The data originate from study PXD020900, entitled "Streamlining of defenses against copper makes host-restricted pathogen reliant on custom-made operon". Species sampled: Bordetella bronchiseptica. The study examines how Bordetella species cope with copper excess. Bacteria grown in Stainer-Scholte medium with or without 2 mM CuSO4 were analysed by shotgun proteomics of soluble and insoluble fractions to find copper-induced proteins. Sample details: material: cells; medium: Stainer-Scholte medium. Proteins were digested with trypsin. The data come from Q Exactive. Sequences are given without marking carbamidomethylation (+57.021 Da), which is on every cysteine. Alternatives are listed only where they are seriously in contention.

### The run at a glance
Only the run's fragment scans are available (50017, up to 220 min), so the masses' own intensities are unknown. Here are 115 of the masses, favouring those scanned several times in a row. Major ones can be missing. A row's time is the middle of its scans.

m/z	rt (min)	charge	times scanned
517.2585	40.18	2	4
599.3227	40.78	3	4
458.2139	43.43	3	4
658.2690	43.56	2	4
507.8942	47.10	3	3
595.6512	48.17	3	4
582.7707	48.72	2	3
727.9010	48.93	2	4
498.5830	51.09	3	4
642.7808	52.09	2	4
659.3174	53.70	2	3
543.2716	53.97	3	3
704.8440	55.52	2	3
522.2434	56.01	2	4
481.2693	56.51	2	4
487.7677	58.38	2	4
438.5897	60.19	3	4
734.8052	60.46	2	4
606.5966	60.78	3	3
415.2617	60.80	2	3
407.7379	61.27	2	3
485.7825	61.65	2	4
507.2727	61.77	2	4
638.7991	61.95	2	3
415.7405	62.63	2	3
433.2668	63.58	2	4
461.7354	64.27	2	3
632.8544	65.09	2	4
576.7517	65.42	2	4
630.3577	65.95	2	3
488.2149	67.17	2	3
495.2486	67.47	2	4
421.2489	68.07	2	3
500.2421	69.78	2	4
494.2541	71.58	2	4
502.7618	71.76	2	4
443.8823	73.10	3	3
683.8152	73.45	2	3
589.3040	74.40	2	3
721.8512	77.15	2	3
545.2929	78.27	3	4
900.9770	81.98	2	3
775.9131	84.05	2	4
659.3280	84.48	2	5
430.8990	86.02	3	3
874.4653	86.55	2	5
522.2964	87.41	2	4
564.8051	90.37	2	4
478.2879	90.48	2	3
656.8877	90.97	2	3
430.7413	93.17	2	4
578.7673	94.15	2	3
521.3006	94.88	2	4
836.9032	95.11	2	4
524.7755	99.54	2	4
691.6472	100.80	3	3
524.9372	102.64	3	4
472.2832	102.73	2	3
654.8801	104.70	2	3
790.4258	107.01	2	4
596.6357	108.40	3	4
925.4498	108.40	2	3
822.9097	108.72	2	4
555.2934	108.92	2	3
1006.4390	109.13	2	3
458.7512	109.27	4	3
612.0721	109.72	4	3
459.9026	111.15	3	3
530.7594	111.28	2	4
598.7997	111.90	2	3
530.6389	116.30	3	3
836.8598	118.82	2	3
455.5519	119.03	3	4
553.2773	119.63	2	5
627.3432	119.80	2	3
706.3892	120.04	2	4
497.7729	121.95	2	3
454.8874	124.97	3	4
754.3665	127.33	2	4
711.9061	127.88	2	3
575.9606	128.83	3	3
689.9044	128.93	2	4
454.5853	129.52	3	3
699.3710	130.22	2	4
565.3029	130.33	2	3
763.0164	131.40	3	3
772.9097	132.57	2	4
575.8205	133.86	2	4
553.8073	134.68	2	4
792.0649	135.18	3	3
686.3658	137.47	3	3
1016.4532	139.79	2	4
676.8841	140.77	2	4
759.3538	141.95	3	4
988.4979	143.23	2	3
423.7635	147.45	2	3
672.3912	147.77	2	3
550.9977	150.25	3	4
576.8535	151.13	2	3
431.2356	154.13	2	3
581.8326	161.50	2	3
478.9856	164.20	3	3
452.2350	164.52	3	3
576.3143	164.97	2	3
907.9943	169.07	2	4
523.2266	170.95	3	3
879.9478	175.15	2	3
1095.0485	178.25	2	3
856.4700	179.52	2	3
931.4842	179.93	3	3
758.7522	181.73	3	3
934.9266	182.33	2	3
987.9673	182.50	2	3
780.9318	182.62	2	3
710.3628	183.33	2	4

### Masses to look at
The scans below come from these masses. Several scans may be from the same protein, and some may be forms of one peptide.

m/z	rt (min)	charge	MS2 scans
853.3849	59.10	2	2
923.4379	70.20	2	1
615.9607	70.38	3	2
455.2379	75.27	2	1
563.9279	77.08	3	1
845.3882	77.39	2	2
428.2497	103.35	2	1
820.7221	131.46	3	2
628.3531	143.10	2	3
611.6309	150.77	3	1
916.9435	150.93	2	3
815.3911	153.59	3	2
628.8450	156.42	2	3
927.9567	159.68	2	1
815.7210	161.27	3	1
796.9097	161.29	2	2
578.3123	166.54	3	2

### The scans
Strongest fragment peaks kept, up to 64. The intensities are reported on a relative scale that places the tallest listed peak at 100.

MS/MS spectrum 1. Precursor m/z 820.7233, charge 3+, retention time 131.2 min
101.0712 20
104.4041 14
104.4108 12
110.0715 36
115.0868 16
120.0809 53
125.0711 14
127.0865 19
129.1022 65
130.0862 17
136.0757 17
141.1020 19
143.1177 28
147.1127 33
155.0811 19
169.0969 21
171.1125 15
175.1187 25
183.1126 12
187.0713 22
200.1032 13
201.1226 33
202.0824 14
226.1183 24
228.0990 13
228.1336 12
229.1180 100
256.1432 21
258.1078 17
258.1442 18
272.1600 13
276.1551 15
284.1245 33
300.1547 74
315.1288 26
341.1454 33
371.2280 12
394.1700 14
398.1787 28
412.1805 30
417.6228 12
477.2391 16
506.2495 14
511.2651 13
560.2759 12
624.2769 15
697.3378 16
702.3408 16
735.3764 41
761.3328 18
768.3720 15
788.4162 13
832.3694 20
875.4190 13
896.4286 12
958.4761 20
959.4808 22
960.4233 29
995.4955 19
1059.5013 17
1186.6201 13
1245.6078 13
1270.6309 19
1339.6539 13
Top hit: IDAAGPADAGFAGTSVVQAHM[Oxidation]TNSR
Match confidence: confident, 99%
Source protein: Hydantoinase B/oxoprolinase (L490_2794, A0ABR4RJK1)
Ions assigned: 175.1187 y1, 477.2391 y4, 624.2769 y5, 761.3328 y6, 832.3694 y7, 960.4233 y8, 1059.5013 y9, 1245.6078 y11, 702.3408 y13++, 875.4190 y17++, 229.1180 b2, 300.1547 b3, 560.2759 y5-CH4SO, 697.3378 y6-CH4SO, 768.3720 y7-CH4SO, 896.4286 y8-CH4SO, 995.4955 y9-CH4SO, 201.1226 a2, 272.1600 a3, 200.1032 int. AAG, 226.1183 int. AGP, 258.1078 int. DAA, 284.1245 int. PAD, 315.1288 int. DAAG, 341.1454 int. GPAD, 412.1805 int. PADAG, 101.0712 immonium Q, 110.0715 immonium H, 120.0809 immonium F

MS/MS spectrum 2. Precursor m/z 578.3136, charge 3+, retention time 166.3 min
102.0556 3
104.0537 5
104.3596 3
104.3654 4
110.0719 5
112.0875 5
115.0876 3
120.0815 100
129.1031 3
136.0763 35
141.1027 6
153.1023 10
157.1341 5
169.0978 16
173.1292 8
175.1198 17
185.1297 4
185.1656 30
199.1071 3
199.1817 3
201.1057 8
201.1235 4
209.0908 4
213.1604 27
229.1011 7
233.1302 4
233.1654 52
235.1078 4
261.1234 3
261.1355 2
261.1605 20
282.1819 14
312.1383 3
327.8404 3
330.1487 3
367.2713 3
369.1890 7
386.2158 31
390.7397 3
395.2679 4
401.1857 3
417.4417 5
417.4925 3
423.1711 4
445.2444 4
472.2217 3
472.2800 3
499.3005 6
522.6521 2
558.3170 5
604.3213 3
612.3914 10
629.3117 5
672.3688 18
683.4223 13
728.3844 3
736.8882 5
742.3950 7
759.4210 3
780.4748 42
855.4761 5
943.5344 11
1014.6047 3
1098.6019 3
Top hit: FLEPMTAAILSNNRR
Match confidence: probable, 90%
Source protein: Hydantoinase B/oxoprolinase (L490_2794, A0ABR4RJK1)
Ions assigned: 175.1198 y1, 759.4210 y6, 943.5344 y8, 472.2800 y8++, 558.3170 y10++, 672.3688 y12++, 736.8882 y13++, 261.1605 b2, 629.3117 y5-NH3, 742.3950 y6-NH3, 855.4761 y7-NH3, 1098.6019 y10-NH3, 728.3844 y13-NH3++, 233.1654 a2, 157.1341 int. AI-CO, 173.1292 int. LS-CO, 185.1297 int. AI, 201.1057 int. PM-CO, 201.1235 int. LS, 229.1011 int. PM, 312.1383 int. PMT-H2O, 330.1487 int. PMT, 401.1857 int. PMTA, 472.2217 int. PMTAA, 102.0556 immonium E, 104.0537 immonium M, 112.0875 immonium R-NH3, 120.0815 immonium F
Probably co-isolated: IVYPALIPGGR [z=2] - 213.1604 b2, 386.2158 y4, 499.3005 y5, 683.4223 y7, 780.4748 y8

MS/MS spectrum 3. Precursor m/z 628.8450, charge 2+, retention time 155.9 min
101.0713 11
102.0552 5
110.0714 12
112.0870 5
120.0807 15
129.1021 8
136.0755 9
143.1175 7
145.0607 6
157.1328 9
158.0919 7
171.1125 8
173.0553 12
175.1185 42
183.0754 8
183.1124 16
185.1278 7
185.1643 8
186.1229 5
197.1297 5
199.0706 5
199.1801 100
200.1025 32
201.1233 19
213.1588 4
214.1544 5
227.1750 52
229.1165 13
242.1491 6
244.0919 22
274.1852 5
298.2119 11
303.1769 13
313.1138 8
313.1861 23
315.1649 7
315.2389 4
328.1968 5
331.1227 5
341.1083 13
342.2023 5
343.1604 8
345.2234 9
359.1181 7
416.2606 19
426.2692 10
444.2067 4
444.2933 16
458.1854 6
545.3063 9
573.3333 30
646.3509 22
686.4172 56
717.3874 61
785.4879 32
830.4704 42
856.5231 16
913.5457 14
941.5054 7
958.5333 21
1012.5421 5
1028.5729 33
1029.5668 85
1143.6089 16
Top hit: LDN[Deamidated]GAVIEVAVR
Match confidence: confident, 99%
Source protein: Hydantoinase B/oxoprolinase (L490_2794, A0ABR4RJK1)
Ions assigned: 175.1185 y1, 274.1852 y2, 345.2234 y3, 444.2933 y4, 573.3333 y5, 686.4172 y6, 785.4879 y7, 856.5231 y8, 913.5457 y9, 1028.5729 y10, 1143.6089 y11, 229.1165 b2, 158.0919 y1-NH3, 328.1968 y3-NH3, 201.1233 a2, 244.0919 int. N[Deamidated]GA, 342.2023 int. VIE, 343.1604 int. N[Deamidated]GAV, 359.1181 int. DN[Deamidated]GA, 102.0552 immonium E, 112.0870 immonium R-NH3

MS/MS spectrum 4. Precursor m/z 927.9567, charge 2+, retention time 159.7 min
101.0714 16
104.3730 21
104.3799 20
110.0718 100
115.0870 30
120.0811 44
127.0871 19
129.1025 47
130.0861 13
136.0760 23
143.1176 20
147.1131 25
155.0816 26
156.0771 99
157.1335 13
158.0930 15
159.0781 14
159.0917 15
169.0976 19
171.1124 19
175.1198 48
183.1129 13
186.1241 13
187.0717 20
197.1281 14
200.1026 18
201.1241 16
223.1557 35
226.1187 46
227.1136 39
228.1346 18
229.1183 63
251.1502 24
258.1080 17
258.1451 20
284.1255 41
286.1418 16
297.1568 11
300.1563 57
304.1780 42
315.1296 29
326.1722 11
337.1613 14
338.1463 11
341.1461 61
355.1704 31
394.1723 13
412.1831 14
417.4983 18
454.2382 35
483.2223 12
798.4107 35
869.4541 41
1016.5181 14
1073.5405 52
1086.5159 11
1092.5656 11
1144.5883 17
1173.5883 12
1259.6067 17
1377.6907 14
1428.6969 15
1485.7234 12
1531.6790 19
Against scan 1, the neutral mass is about 605.25 Da lighter. Recurring here: that scan's b2 and b3. Moved by the same mass: that scan's y7 to 227.1136 (y2 here), y8 to 355.1704 (y3 here).
Top hit: IDAAGPADAGFAGTSVVQAH
Match confidence: confident, 99%
Source protein: Hydantoinase B/oxoprolinase (L490_2794, A0ABR4RJK1)
Ions assigned: 156.0771 y1, 227.1136 y2, 355.1704 y3, 454.2382 y4, 798.4107 y8, 869.4541 y9, 1016.5181 y10, 1073.5405 y11, 1144.5883 y12, 1259.6067 y13, 229.1183 b2, 300.1563 b3, 337.1613 y3-H2O, 338.1463 y3-NH3, 201.1241 a2, 200.1026 int. AAG, 226.1187 int. AGP, 258.1080 int. DAA, 284.1255 int. PAD, 297.1568 int. AAGP, 315.1296 int. DAAG, 341.1461 int. GPAD, 412.1831 int. PADAG, 101.0714 immonium Q, 110.0718 immonium H, 120.0811 immonium F

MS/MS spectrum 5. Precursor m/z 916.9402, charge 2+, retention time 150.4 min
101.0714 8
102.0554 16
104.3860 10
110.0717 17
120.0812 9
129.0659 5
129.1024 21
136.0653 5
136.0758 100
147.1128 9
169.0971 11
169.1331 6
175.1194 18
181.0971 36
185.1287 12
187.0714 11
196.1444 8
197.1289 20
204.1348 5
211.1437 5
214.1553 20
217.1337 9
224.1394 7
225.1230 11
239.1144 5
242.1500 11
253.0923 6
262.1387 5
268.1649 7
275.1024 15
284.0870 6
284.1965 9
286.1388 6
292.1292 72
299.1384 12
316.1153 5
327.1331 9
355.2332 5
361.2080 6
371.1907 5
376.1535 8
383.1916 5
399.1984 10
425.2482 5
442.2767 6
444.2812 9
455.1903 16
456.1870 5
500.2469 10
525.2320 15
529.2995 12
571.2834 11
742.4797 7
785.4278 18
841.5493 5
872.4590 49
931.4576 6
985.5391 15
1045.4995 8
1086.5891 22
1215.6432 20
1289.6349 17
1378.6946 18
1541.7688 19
Top hit: YQYYETISGGTGAGPLR
Match confidence: confident, 99%
Source protein: Hydantoinase B/oxoprolinase (L490_2794, A0ABR4RJK1)
Ions assigned: 175.1194 y1, 442.2767 y4, 785.4278 y9, 872.4590 y10, 985.5391 y11, 1086.5891 y12, 1215.6432 y13, 1378.6946 y14, 1541.7688 y15, 292.1292 b2, 455.1903 b3, 425.2482 y4-NH3, 275.1024 b2-NH3, 129.0659 int. GA, 211.1437 int. PL, 268.1649 int. GPL, 299.1384 int. YY-CO, 327.1331 int. YY, 101.0714 immonium Q, 102.0554 immonium E, 136.0758 immonium Y

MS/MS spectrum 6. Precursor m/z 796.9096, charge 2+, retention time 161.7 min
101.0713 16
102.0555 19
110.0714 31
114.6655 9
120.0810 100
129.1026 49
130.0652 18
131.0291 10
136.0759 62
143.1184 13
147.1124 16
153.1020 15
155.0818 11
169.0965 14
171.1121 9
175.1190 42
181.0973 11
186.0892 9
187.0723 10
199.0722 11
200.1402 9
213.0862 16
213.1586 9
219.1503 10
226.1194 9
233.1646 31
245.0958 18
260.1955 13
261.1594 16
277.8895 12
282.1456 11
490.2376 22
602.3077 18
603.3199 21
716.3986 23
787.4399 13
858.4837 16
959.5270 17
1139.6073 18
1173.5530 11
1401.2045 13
Relative to scan 2, the neutral mass is about 140.11 Da lighter. The peaks in common include scan 2's b2 and y1. Moved by the same mass, divided by the ion's charge: scan 2's y12++ to 602.3077 (y11++ here).
Top hit: FLEPM[Oxidation]TAAILSNNR
Match confidence: confident, 99%
Source protein: Hydantoinase B/oxoprolinase (L490_2794, A0ABR4RJK1)
Ions assigned: 175.1190 y1, 490.2376 y4, 603.3199 y5, 716.3986 y6, 787.4399 y7, 858.4837 y8, 959.5270 y9, 602.3077 y11++, 261.1594 b2, 233.1646 a2, 102.0555 immonium E, 120.0810 immonium F

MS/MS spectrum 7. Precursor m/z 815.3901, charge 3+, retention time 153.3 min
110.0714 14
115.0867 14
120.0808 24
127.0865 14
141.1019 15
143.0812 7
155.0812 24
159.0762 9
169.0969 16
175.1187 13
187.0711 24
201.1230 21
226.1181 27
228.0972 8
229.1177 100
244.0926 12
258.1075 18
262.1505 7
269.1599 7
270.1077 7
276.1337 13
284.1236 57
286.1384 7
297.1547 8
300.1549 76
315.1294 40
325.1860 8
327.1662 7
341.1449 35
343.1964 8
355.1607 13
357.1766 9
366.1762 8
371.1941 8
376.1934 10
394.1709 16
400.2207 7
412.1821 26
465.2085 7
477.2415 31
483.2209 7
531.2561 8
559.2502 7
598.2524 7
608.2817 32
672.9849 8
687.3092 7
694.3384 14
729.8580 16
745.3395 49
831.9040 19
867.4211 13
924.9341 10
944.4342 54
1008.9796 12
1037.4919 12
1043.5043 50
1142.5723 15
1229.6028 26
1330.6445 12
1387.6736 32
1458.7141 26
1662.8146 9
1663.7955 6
Relative to scan 1, the neutral mass is about 16.00 Da lighter. Shared peaks include scan 1's b2, b3, y1 and y4. Shifted by that mass: scan 1's y5 to 608.2817, y6 to 745.3395, y8 to 944.4342, y9 to 1043.5043, y11 to 1229.6028.
Top hit: IDAAGPADAGFAGTSVVQAHMTNSR
Match confidence: confident, 99%
Source protein: Hydantoinase B/oxoprolinase (L490_2794, A0ABR4RJK1)
Ions assigned: 175.1187 y1, 262.1505 y2, 376.1934 y3, 477.2415 y4, 608.2817 y5, 745.3395 y6, 944.4342 y8, 1043.5043 y9, 1142.5723 y10, 1229.6028 y11, 1330.6445 y12, 1387.6736 y13, 694.3384 y13++, 1458.7141 y14, 729.8580 y14++, 831.9040 y16++, 867.4211 y17++, 924.9341 y18++, 1008.9796 y20++, 1037.4919 y21++, 229.1177 b2, 300.1549 b3, 371.1941 b4, 201.1230 a2, 343.1964 a4, 115.0867 int. AA-CO, 127.0865 int. GP-CO, 141.1019 int. PA-CO, 143.0812 int. AA, 155.0812 int. GP, 159.0762 int. GT, 169.0969 int. PA, 187.0711 int. DA, 226.1181 int. AGP, 244.0926 int. DAG, 258.1075 int. DAA, 276.1337 int. AGF, 284.1236 int. PAD, 297.1547 int. AAGP, 315.1294 int. DAAG, 341.1449 int. GPAD, 355.1607 int. PADA, 412.1821 int. PADAG, 559.2502 int. PADAGF, 110.0714 immonium H, 120.0808 immonium F

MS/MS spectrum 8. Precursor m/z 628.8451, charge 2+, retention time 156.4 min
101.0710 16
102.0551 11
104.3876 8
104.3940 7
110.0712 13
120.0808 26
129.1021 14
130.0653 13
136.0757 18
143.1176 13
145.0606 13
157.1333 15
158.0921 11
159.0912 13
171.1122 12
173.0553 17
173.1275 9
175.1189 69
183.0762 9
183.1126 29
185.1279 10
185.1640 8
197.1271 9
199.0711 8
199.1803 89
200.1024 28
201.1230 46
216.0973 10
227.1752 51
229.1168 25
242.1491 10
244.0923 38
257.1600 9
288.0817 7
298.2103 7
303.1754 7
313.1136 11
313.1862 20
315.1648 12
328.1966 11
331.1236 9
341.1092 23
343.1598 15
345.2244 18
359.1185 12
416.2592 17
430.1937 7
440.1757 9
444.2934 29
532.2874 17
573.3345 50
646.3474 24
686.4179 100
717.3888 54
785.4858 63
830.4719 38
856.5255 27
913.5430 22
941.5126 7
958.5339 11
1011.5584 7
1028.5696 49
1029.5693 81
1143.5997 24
The same precursor as scan 3. Shared peaks include scan 3's y4, y5, y6, y7, y8, y9, y10 and y11.
Top hit: LDN[Deamidated]GAVIEVAVR
Match confidence: confident, 98%
Source protein: Hydantoinase B/oxoprolinase (L490_2794, A0ABR4RJK1)
Ions assigned: 175.1189 y1, 345.2244 y3, 444.2934 y4, 573.3345 y5, 686.4179 y6, 785.4858 y7, 856.5255 y8, 913.5430 y9, 1028.5696 y10, 1143.5997 y11, 229.1168 b2, 158.0921 y1-NH3, 257.1600 y2-NH3, 328.1966 y3-NH3, 201.1230 a2, 244.0923 int. N[Deamidated]GA, 288.0817 int. DN[Deamidated]G, 343.1598 int. N[Deamidated]GAV, 359.1185 int. DN[Deamidated]GA, 102.0551 immonium E

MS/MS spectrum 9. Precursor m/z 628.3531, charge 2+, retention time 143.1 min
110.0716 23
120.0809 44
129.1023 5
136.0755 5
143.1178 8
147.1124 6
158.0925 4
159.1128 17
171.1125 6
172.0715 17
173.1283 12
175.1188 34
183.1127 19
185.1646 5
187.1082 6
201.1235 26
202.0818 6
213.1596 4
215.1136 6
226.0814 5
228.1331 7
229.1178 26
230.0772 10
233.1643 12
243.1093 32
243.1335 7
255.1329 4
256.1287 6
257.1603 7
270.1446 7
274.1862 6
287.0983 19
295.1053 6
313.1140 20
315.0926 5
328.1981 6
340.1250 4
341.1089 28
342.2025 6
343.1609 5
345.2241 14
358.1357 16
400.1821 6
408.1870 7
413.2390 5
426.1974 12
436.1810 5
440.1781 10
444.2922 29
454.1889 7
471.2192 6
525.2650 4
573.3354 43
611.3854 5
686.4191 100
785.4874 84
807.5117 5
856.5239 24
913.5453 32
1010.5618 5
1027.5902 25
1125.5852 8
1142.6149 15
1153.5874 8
Compared with scan 3, the neutral mass is about 0.98 Da lighter. The peaks in common include scan 3's y2, y3, y4, y5, y6, y7, y8 and y9. Moved by the same mass: that scan's y10 to 1027.5902, y11 to 1142.6149.
Top hit: LDNGAVIEVAVR
Match confidence: confident, 99%
Source protein: Hydantoinase B/oxoprolinase (L490_2794, A0ABR4RJK1)
Ions assigned: 175.1188 y1, 274.1862 y2, 345.2241 y3, 444.2922 y4, 573.3354 y5, 686.4191 y6, 785.4874 y7, 856.5239 y8, 913.5453 y9, 1027.5902 y10, 1142.6149 y11, 229.1178 b2, 343.1609 b3, 400.1821 b4, 471.2192 b5, 158.0925 y1-NH3, 257.1603 y2-NH3, 328.1981 y3-NH3, 1010.5618 y10-NH3, 1125.5852 y11-NH3, 454.1889 b5-NH3, 201.1235 a2, 143.1178 int. AV-CO, 171.1125 int. AV, 172.0715 int. NG, 185.1646 int. VI-CO, 202.0818 int. DN-CO, 213.1596 int. VI, 228.1331 int. GAV, 230.0772 int. DN, 243.1093 int. NGA, 243.1335 int. IE, 287.0983 int. DNG, 342.2025 int. VIE, 358.1357 int. DNGA, 413.2390 int. AVIE

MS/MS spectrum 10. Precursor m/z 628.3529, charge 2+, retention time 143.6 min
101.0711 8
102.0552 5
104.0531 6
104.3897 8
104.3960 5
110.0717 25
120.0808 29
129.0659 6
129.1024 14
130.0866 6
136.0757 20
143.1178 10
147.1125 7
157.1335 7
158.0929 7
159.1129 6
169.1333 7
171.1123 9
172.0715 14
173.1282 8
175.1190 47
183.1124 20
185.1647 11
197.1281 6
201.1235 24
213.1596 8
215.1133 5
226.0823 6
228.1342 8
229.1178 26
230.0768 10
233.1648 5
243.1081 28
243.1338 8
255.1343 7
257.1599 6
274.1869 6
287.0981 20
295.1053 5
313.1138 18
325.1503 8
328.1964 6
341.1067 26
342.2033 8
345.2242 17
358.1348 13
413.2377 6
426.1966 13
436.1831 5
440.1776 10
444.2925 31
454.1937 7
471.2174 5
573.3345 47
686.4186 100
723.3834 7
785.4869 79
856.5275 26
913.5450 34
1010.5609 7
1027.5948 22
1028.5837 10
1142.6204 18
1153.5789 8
Same precursor as scan 9. The peaks in common include scan 9's y4, y5, y6, y7, y8, y9, y10 and y11.
Top hit: LDNGAVIEVAVR
Match confidence: confident, 99%
Source protein: Hydantoinase B/oxoprolinase (L490_2794, A0ABR4RJK1)
Ions assigned: 175.1190 y1, 274.1869 y2, 345.2242 y3, 444.2925 y4, 573.3345 y5, 686.4186 y6, 785.4869 y7, 856.5275 y8, 913.5450 y9, 1027.5948 y10, 1142.6204 y11, 229.1178 b2, 471.2174 b5, 158.0929 y1-NH3, 257.1599 y2-NH3, 328.1964 y3-NH3, 1010.5609 y10-NH3, 325.1503 b3-H2O, 454.1937 b5-NH3, 201.1235 a2, 101.0711 int. GA-CO, 129.0659 int. GA, 143.1178 int. AV-CO, 171.1123 int. AV, 172.0715 int. NG, 185.1647 int. VI-CO, 213.1596 int. VI, 228.1342 int. GAV, 230.0768 int. DN, 243.1081 int. NGA, 243.1338 int. IE, 287.0981 int. DNG, 342.2033 int. VIE, 358.1348 int. DNGA, 413.2377 int. AVIE, 102.0552 immonium E

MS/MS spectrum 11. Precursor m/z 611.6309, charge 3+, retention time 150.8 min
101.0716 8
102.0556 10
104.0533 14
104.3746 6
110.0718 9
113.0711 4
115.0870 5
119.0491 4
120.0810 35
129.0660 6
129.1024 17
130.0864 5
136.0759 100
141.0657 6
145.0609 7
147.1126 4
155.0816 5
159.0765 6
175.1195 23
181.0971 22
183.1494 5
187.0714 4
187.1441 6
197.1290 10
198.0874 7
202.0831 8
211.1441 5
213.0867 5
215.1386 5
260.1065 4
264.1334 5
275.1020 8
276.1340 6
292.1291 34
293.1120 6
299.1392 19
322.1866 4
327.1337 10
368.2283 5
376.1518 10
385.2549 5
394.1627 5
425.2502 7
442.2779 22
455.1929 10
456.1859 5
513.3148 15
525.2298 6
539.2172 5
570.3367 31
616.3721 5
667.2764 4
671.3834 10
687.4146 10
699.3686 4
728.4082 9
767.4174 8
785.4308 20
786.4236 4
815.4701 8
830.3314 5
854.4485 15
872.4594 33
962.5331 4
The same neutral mass as scan 5, at another charge and at about the same time. The peaks in common include scan 5's b2, b3, y1, y4, y9 and y10.
Top hit: YQYYETISGGTGAGPLR
Match confidence: confident, 99%
Source protein: Hydantoinase B/oxoprolinase (L490_2794, A0ABR4RJK1)
Ions assigned: 175.1195 y1, 385.2549 y3, 442.2779 y4, 513.3148 y5, 570.3367 y6, 671.3834 y7, 728.4082 y8, 785.4308 y9, 872.4594 y10, 292.1291 b2, 455.1929 b3, 368.2283 y3-NH3, 425.2502 y4-NH3, 767.4174 y9-H2O, 854.4485 y10-H2O, 275.1020 b2-NH3, 830.3314 b6-H2O, 264.1334 a2, 129.0660 int. GA, 141.0657 int. GT-H2O, 145.0609 int. SG, 155.0816 int. GP, 159.0765 int. GT, 183.1494 int. PL-CO, 187.1441 int. TI-CO, 197.1290 int. TI-H2O, 202.0831 int. SGG, 211.1441 int. PL, 215.1386 int. TI, 293.1120 int. YE, 299.1392 int. YY-CO, 327.1337 int. YY, 376.1518 int. YET-H2O, 394.1627 int. YET, 101.0716 immonium Q, 102.0556 immonium E, 136.0759 immonium Y

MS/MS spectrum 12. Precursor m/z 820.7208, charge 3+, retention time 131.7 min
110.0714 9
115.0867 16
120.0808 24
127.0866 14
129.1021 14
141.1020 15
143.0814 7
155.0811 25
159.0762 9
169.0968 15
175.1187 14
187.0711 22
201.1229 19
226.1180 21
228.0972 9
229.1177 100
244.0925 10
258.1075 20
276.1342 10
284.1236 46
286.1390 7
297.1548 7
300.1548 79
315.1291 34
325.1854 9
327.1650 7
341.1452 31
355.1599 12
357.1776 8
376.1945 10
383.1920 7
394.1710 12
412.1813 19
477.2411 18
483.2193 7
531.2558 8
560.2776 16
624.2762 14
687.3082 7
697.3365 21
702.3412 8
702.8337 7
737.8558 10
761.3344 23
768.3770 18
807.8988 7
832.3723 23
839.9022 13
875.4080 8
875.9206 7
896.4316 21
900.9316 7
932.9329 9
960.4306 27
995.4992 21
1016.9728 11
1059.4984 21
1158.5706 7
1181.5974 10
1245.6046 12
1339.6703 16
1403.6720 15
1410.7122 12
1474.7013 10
The same precursor as scan 1. The peaks in common include that scan's y4, y5, y6, y7, y8, y9, y11 and y13++.
Top hit: IDAAGPADAGFAGTSVVQAHM[Oxidation]TNSR
Match confidence: confident, 99%
Source protein: Hydantoinase B/oxoprolinase (L490_2794, A0ABR4RJK1)
Ions assigned: 175.1187 y1, 376.1945 y3, 477.2411 y4, 624.2762 y5, 761.3344 y6, 832.3723 y7, 960.4306 y8, 1059.4984 y9, 1158.5706 y10, 1245.6046 y11, 1403.6720 y13, 702.3412 y13++, 1474.7013 y14, 737.8558 y14++, 839.9022 y16++, 932.9329 y18++, 1016.9728 y20++, 229.1177 b2, 300.1548 b3, 560.2776 y5-CH4SO, 697.3365 y6-CH4SO, 768.3770 y7-CH4SO, 896.4316 y8-CH4SO, 995.4992 y9-CH4SO, 1181.5974 y11-CH4SO, 1339.6703 y13-CH4SO, 1410.7122 y14-CH4SO, 807.8988 y16-CH4SO++, 900.9316 y18-CH4SO++, 201.1229 a2, 115.0867 int. AA-CO, 127.0866 int. GP-CO, 141.1020 int. PA-CO, 143.0814 int. AA, 155.0811 int. GP, 159.0762 int. GT, 169.0968 int. PA, 187.0711 int. DA, 226.1180 int. AGP, 244.0925 int. DAG, 258.1075 int. DAA, 276.1342 int. AGF, 284.1236 int. PAD, 297.1548 int. AAGP, 315.1291 int. DAAG, 341.1452 int. GPAD, 355.1599 int. PADA, 412.1813 int. PADAG, 110.0714 immonium H, 120.0808 immonium F

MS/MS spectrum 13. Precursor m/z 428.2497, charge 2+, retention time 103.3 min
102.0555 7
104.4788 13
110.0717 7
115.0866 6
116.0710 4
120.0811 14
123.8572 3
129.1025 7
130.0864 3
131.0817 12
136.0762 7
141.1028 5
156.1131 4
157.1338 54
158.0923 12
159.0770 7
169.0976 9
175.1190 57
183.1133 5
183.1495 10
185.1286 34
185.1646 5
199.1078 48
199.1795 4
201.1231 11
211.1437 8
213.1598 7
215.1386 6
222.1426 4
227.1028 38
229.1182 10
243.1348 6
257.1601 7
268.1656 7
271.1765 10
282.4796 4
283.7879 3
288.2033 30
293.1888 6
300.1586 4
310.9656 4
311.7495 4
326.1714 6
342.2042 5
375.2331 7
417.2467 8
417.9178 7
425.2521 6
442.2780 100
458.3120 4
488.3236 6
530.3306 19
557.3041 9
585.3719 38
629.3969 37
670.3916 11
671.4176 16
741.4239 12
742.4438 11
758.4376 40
Top hit: PEVLELR
Match confidence: confident, 99%
Source protein: Hydantoinase B/oxoprolinase (L490_2794, A0ABR4RJK1)
Ions assigned: 175.1190 y1, 288.2033 y2, 417.2467 y3, 530.3306 y4, 629.3969 y5, 758.4376 y6, 227.1028 b2, 326.1714 b3, 158.0923 y1-NH3, 271.1765 y2-NH3, 199.1078 a2, 342.2042 int. EVL, 102.0555 immonium E

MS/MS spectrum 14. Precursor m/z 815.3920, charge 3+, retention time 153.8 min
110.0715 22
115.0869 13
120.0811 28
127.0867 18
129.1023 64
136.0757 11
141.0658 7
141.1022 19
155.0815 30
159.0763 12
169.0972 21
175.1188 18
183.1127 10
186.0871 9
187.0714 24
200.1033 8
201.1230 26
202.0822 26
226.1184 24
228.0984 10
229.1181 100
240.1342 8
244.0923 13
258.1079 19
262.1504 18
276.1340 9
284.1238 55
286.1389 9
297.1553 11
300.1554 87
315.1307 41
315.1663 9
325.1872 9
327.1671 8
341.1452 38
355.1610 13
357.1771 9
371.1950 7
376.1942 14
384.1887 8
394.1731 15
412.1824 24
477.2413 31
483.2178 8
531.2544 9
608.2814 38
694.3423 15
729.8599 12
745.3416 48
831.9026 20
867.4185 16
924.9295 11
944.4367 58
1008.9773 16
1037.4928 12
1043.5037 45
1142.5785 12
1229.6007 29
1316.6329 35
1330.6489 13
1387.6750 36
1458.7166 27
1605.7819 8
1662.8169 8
Same precursor as scan 7. Shared peaks include scan 7's y13++, y14, y14++, y16++, y17++, y18++, y20++ and y21++.
Top hit: IDAAGPADAGFAGTSVVQAHMTNSR
Match confidence: confident, 99%
Source protein: Hydantoinase B/oxoprolinase (L490_2794, A0ABR4RJK1)
Ions assigned: 175.1188 y1, 262.1504 y2, 376.1942 y3, 477.2413 y4, 608.2814 y5, 745.3416 y6, 944.4367 y8, 1043.5037 y9, 1142.5785 y10, 1229.6007 y11, 1330.6489 y12, 1387.6750 y13, 694.3423 y13++, 1458.7166 y14, 729.8599 y14++, 1605.7819 y15, 1662.8169 y16, 831.9026 y16++, 867.4185 y17++, 924.9295 y18++, 1008.9773 y20++, 1037.4928 y21++, 229.1181 b2, 300.1554 b3, 371.1950 b4, 201.1230 a2, 127.0867 int. GP-CO, 141.0658 int. GT-H2O, 141.1022 int. PA-CO, 155.0815 int. GP, 159.0763 int. GT, 169.0972 int. PA, 187.0714 int. DA, 200.1033 int. QA, 202.0822 int. NS, 226.1184 int. AGP, 244.0923 int. DAG, 258.1079 int. DAA, 276.1340 int. AGF, 284.1238 int. PAD, 297.1553 int. AAGP, 315.1307 int. DAAG, 341.1452 int. GPAD, 355.1610 int. PADA, 412.1824 int. PADAG, 110.0715 immonium H, 120.0811 immonium F

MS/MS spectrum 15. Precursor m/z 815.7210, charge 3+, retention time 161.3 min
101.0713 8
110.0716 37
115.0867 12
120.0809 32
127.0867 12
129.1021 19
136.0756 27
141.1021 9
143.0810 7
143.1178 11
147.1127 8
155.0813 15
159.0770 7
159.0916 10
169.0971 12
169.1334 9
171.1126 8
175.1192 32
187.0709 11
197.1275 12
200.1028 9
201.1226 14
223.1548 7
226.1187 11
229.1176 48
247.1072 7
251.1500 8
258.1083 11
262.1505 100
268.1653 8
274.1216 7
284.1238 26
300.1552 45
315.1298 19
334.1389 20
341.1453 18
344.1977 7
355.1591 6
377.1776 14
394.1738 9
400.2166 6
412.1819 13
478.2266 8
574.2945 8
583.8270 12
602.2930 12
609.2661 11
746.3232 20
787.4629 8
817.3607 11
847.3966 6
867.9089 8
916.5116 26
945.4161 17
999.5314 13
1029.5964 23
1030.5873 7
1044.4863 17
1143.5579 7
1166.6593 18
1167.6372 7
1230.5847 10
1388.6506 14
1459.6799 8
Against scan 14, the neutral mass is about 0.99 Da heavier. Shared peaks include scan 14's b2, b3, y1 and y2. Shifted by that mass: that scan's y3 to 377.1776, y4 to 478.2266, y5 to 609.2661, y6 to 746.3232, y8 to 945.4161.
Top hit: IDAAGPADAGFAGTSVVQAHMTN[Deamidated]SR
Match confidence: confident, 99%
Source protein: Hydantoinase B/oxoprolinase (L490_2794, A0ABR4RJK1)
Ions assigned: 175.1192 y1, 262.1505 y2, 377.1776 y3, 478.2266 y4, 609.2661 y5, 746.3232 y6, 817.3607 y7, 945.4161 y8, 1044.4863 y9, 1143.5579 y10, 1230.5847 y11, 1388.6506 y13, 1459.6799 y14, 867.9089 y17++, 229.1176 b2, 300.1552 b3, 201.1226 a2, 115.0867 int. AA-CO, 127.0867 int. GP-CO, 141.1021 int. PA-CO, 143.0810 int. AA, 155.0813 int. GP, 159.0770 int. GT, 169.0971 int. PA, 187.0709 int. DA, 200.1028 int. QA, 226.1187 int. AGP, 258.1083 int. DAA, 284.1238 int. PAD, 315.1298 int. DAAG, 341.1453 int. GPAD, 355.1591 int. PADA, 412.1819 int. PADAG, 101.0713 immonium Q, 110.0716 immonium H, 120.0809 immonium F

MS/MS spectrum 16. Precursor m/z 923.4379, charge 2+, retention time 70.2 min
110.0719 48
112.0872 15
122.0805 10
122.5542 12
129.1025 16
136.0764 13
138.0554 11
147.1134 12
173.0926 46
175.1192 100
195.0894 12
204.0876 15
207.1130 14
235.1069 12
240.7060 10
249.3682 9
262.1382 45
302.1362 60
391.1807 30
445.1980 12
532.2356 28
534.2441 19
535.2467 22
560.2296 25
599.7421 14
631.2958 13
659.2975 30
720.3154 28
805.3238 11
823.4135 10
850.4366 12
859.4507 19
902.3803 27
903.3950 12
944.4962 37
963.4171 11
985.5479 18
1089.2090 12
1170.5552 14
Top hit: AYMGHVQDNAEEAVRR
Match confidence: probable, 90%
Source protein: Hydantoinase B/oxoprolinase (L490_2794, A0ABR4RJK1)
Ions assigned: 175.1192 y1, 944.4962 y8, 235.1069 b2, 560.2296 b5, 659.2975 b6, 902.3803 b8, 1170.5552 y10-NH3, 207.1130 a2, 532.2356 a5, 110.0719 immonium H, 112.0872 immonium R-NH3, 136.0764 immonium Y

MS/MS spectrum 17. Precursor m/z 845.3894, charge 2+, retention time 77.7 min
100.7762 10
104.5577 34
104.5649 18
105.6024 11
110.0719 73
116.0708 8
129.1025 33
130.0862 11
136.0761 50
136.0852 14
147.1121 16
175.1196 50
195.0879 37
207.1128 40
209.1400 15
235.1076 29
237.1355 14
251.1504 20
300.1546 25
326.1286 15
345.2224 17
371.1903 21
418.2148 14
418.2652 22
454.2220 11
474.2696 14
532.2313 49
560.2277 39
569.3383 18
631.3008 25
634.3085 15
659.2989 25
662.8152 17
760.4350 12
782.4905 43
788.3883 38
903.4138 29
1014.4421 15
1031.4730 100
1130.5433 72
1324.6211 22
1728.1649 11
Compared with scan 16, the neutral mass is about 156.10 Da lighter. Recurring here: scan 16's b2, b5, b6 and y1. Shifted by that mass: that scan's y8 to 788.3883 (y7 here).
Top hit: AYMGHVQDNAEEAVR
Match confidence: confident, 99%
Source protein: Hydantoinase B/oxoprolinase (L490_2794, A0ABR4RJK1)
Ions assigned: 175.1196 y1, 345.2224 y3, 474.2696 y4, 788.3883 y7, 903.4138 y8, 1031.4730 y9, 1130.5433 y10, 634.3085 y11++, 1324.6211 y12, 662.8152 y12++, 235.1076 b2, 560.2277 b5, 659.2989 b6, 1014.4421 y9-NH3, 207.1128 a2, 532.2313 a5, 631.3008 a6, 195.0879 int. GH, 209.1400 int. HV-CO, 237.1355 int. HV, 300.1546 int. EAV, 326.1286 int. MGH, 110.0719 immonium H, 136.0761 immonium Y

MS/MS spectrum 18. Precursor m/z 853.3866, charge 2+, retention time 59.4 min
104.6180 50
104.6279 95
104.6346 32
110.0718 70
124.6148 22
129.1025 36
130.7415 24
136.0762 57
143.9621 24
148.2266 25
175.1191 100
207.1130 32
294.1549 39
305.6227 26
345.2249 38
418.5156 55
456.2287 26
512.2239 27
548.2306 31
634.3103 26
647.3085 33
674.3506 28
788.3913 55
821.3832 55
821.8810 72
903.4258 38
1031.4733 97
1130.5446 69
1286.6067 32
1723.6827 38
Relative to scan 17, this peptide measures about 15.99 Da heavier. Shared peaks include that scan's y1, y3, y7, y8, y9, y10 and y11++.
Top hit: AYM[Oxidation]GHVQDNAEEAVR
Match confidence: confident, 99%
Source protein: Hydantoinase B/oxoprolinase (L490_2794, A0ABR4RJK1)
Ions assigned: 175.1191 y1, 345.2249 y3, 674.3506 y6, 788.3913 y7, 903.4258 y8, 1031.4733 y9, 1130.5446 y10, 634.3103 y11++, 512.2239 b5-CH4SO, 207.1130 a2, 821.3832 precursor-CH4SO++, 294.1549 int. GHV, 110.0718 immonium H, 136.0762 immonium Y, 821.8810 precursor-CH4SO++ isotope

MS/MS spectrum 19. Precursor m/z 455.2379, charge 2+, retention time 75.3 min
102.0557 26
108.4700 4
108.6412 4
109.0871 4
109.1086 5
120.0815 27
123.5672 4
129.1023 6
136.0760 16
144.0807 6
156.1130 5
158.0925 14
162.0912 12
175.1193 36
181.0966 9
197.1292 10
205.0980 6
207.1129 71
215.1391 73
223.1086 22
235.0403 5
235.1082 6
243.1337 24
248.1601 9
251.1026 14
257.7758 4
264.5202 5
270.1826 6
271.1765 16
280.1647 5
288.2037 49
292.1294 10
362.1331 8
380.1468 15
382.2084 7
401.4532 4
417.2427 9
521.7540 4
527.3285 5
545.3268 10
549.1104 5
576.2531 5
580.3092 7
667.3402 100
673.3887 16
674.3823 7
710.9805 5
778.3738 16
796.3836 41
Top hit: LESYEIR
Match confidence: confident, 99%
Source protein: Hydantoinase B/oxoprolinase (L490_2794, A0ABR4RJK1)
Ions assigned: 175.1193 y1, 288.2037 y2, 417.2427 y3, 580.3092 y4, 667.3402 y5, 796.3836 y6, 243.1337 b2, 158.0925 y1-NH3, 271.1765 y2-NH3, 778.3738 y6-H2O, 215.1391 a2, 223.1086 int. SY-CO, 251.1026 int. SY, 362.1331 int. ESY-H2O, 380.1468 int. ESY, 102.0557 immonium E, 136.0760 immonium Y

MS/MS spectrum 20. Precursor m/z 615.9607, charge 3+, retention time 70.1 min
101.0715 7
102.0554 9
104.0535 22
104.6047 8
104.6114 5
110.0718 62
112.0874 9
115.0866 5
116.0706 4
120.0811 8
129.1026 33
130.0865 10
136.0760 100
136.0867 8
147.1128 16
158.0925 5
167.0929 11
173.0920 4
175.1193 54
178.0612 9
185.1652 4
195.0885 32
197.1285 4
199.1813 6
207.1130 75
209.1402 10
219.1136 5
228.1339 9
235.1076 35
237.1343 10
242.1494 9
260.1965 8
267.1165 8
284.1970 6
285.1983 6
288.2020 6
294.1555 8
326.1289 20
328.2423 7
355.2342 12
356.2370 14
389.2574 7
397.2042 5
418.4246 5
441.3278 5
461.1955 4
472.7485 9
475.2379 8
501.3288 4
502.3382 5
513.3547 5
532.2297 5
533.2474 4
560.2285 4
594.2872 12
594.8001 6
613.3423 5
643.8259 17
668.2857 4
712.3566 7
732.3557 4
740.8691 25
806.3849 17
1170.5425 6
The same neutral mass as scan 16, at another charge and at about the same time. Recurring here: that scan's b2, b5 and y1.
Top hit: AYMGHVQDNAEEAVRR
Match confidence: confident, 99%
Source protein: Hydantoinase B/oxoprolinase (L490_2794, A0ABR4RJK1)
Ions assigned: 175.1193 y1, 501.3288 y4, 472.7485 y8++, 594.2872 y10++, 643.8259 y11++, 712.3566 y12++, 740.8691 y13++, 806.3849 y14++, 235.1076 b2, 560.2285 b5, 158.0925 y1-NH3, 613.3423 y5-NH3, 1170.5425 y10-NH3, 732.3557 y13-NH3++, 207.1130 a2, 532.2297 a5, 167.0929 int. GH-CO, 195.0885 int. GH, 209.1402 int. HV-CO, 228.1339 int. VQ, 237.1343 int. HV, 294.1555 int. GHV, 326.1289 int. MGH, 101.0715 immonium Q, 102.0554 immonium E, 104.0535 immonium M, 110.0718 immonium H, 112.0874 immonium R-NH3, 136.0760 immonium Y

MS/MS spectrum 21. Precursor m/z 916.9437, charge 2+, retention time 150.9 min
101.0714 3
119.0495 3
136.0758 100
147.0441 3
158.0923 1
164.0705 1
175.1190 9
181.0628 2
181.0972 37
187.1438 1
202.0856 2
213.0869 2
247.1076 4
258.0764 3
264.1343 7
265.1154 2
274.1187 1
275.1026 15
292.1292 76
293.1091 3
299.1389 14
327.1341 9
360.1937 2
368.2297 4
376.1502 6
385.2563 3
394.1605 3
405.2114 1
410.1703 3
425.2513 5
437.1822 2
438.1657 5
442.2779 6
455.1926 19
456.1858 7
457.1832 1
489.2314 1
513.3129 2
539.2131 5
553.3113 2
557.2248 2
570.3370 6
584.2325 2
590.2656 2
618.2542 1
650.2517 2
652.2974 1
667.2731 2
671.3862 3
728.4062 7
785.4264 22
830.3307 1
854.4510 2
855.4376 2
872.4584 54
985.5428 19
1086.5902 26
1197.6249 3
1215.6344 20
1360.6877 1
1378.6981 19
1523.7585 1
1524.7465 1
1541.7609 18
Same neutral mass as scan 11, in a different charge state and at about the same time. The peaks in common include scan 11's y3, y4, y5, y6, y7, y8, y9 and y10.
Top hit: YQYYETISGGTGAGPLR
Match confidence: confident, 99%
Source protein: Hydantoinase B/oxoprolinase (L490_2794, A0ABR4RJK1)
Ions assigned: 175.1190 y1, 385.2563 y3, 442.2779 y4, 513.3129 y5, 570.3370 y6, 671.3862 y7, 728.4062 y8, 785.4264 y9, 872.4584 y10, 985.5428 y11, 1086.5902 y12, 1215.6344 y13, 1378.6981 y14, 1541.7609 y15, 292.1292 b2, 455.1926 b3, 618.2542 b4, 158.0923 y1-NH3, 368.2297 y3-NH3, 425.2513 y4-NH3, 553.3113 y6-NH3, 854.4510 y10-H2O, 855.4376 y10-NH3, 1197.6249 y13-H2O, 1360.6877 y14-H2O, 1523.7585 y15-H2O, 1524.7465 y15-NH3, 274.1187 b2-H2O, 275.1026 b2-NH3, 437.1822 b3-H2O, 438.1657 b3-NH3, 830.3307 b6-H2O, 264.1343 a2, 590.2656 a4, 299.1389 int. YY-CO, 327.1341 int. YY, 376.1502 int. YET-H2O, 394.1605 int. YET, 557.2248 int. YYET, 584.2325 int. QYYE, 101.0714 immonium Q, 136.0758 immonium Y

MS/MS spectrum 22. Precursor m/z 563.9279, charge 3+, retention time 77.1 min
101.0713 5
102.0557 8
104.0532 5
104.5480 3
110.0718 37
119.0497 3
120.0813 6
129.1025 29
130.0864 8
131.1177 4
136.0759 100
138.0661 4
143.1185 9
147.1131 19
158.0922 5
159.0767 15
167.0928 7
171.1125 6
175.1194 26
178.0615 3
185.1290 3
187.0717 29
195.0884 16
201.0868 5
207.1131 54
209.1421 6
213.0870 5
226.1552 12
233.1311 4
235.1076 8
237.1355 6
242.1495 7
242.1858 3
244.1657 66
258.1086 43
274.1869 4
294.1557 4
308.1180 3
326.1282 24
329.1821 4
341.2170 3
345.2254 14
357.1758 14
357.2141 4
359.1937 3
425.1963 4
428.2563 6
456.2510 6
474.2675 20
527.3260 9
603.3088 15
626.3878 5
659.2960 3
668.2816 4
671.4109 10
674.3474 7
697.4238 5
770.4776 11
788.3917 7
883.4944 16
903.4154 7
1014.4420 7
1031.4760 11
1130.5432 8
Same neutral mass as scan 17, at another charge. Recurring here: that scan's b6, y1, y3, y4, y7, y8, y9 and y10.
Top hit: AYMGHVQDNAEEAVR
Match confidence: confident, 99%
Source protein: Hydantoinase B/oxoprolinase (L490_2794, A0ABR4RJK1)
Ions assigned: 175.1194 y1, 274.1869 y2, 345.2254 y3, 474.2675 y4, 603.3088 y5, 674.3474 y6, 788.3917 y7, 903.4154 y8, 1031.4760 y9, 1130.5432 y10, 235.1076 b2, 659.2960 b6, 158.0922 y1-NH3, 456.2510 y4-H2O, 1014.4420 y9-NH3, 207.1131 a2, 143.1185 int. AV-CO, 167.0928 int. GH-CO, 171.1125 int. AV, 195.0884 int. GH, 201.0868 int. AE, 237.1355 int. HV, 294.1557 int. GHV, 326.1282 int. MGH, 425.1963 int. MGHV, 101.0713 immonium Q, 102.0557 immonium E, 104.0532 immonium M, 110.0718 immonium H, 136.0759 immonium Y
Probably co-isolated: DAAVVALKDPK [z=2] - 147.1131 y1, 187.0717 b2, 244.1657 y2, 258.1086 b3, 357.1758 b4, 359.1937 y3, 671.4109 y6, 770.4776 y7, 883.4944 b9

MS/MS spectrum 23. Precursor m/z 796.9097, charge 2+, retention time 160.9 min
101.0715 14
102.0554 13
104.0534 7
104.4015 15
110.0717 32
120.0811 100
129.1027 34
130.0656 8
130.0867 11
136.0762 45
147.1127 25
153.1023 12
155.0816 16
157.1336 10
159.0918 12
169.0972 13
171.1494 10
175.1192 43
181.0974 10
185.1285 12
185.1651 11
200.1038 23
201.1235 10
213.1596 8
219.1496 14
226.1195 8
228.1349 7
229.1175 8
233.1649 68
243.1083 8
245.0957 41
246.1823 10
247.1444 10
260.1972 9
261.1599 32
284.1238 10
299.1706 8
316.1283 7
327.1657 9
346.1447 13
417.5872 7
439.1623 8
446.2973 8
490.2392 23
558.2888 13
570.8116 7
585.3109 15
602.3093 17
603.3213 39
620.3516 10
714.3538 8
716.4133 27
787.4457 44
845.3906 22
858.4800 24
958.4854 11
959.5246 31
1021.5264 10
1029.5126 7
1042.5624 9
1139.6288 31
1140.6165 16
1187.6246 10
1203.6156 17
Same precursor as scan 6. The peaks in common include scan 6's y1, y4, y5, y6, y7, y8, y9 and y11++.
Top hit: FLEPM[Oxidation]TAAILSNNR
Match confidence: confident, 99%
Source protein: Hydantoinase B/oxoprolinase (L490_2794, A0ABR4RJK1)
Ions assigned: 175.1192 y1, 490.2392 y4, 603.3213 y5, 716.4133 y6, 787.4457 y7, 858.4800 y8, 959.5246 y9, 1203.6156 y11, 602.3093 y11++, 261.1599 b2, 585.3109 y5-H2O, 1042.5624 y10-CH4SO, 233.1649 a2, 157.1336 int. AI-CO, 185.1285 int. AI, 201.1235 int. LS, 245.0957 int. PM[Oxidation], 346.1447 int. PM[Oxidation]T, 102.0554 immonium E, 104.0534 immonium M, 120.0811 immonium F

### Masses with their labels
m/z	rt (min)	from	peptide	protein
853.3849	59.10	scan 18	AYM[Oxidation]GHVQDNAEEAVR	Hydantoinase B/oxoprolinase (A0ABR4RJK1)
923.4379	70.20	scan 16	AYMGHVQDNAEEAVRR	Hydantoinase B/oxoprolinase (A0ABR4RJK1)
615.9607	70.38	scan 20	AYMGHVQDNAEEAVRR	Hydantoinase B/oxoprolinase (A0ABR4RJK1)
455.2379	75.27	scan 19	LESYEIR	Hydantoinase B/oxoprolinase (A0ABR4RJK1)
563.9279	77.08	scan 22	AYMGHVQDNAEEAVR	Hydantoinase B/oxoprolinase (A0ABR4RJK1)
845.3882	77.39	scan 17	AYMGHVQDNAEEAVR	Hydantoinase B/oxoprolinase (A0ABR4RJK1)
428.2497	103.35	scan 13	PEVLELR	Hydantoinase B/oxoprolinase (A0ABR4RJK1)
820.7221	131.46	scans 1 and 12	IDAAGPADAGFAGTSVVQAHM[Oxidation]TNSR	Hydantoinase B/oxoprolinase (A0ABR4RJK1)
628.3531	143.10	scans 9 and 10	LDNGAVIEVAVR	Hydantoinase B/oxoprolinase (A0ABR4RJK1)
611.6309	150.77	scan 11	YQYYETISGGTGAGPLR	Hydantoinase B/oxoprolinase (A0ABR4RJK1)
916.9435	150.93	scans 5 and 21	YQYYETISGGTGAGPLR	Hydantoinase B/oxoprolinase (A0ABR4RJK1)
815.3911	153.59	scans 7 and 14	IDAAGPADAGFAGTSVVQAHMTNSR	Hydantoinase B/oxoprolinase (A0ABR4RJK1)
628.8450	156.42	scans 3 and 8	LDN[Deamidated]GAVIEVAVR	Hydantoinase B/oxoprolinase (A0ABR4RJK1)
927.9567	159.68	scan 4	IDAAGPADAGFAGTSVVQAH	Hydantoinase B/oxoprolinase (A0ABR4RJK1)
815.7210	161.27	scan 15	IDAAGPADAGFAGTSVVQAHMTN[Deamidated]SR	Hydantoinase B/oxoprolinase (A0ABR4RJK1)
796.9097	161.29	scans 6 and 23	FLEPM[Oxidation]TAAILSNNR	Hydantoinase B/oxoprolinase (A0ABR4RJK1)
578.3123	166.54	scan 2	FLEPMTAAILSNNRR	Hydantoinase B/oxoprolinase (A0ABR4RJK1)

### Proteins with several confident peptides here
- Scans 1, 2, 3, 4, 5, 6, 7, 8, 9, 10, 11, 12, 13, 14, 15, 16, 17, 18, 19, 20, 21, 22 and 23: 10 peptides of Hydantoinase B/oxoprolinase (L490_2794, A0ABR4RJK1). These scans cover residues 901-916, 930-941, 1054-1095, 1099-1105, 1110-1116 and 1137-1151 of its 1207 residues.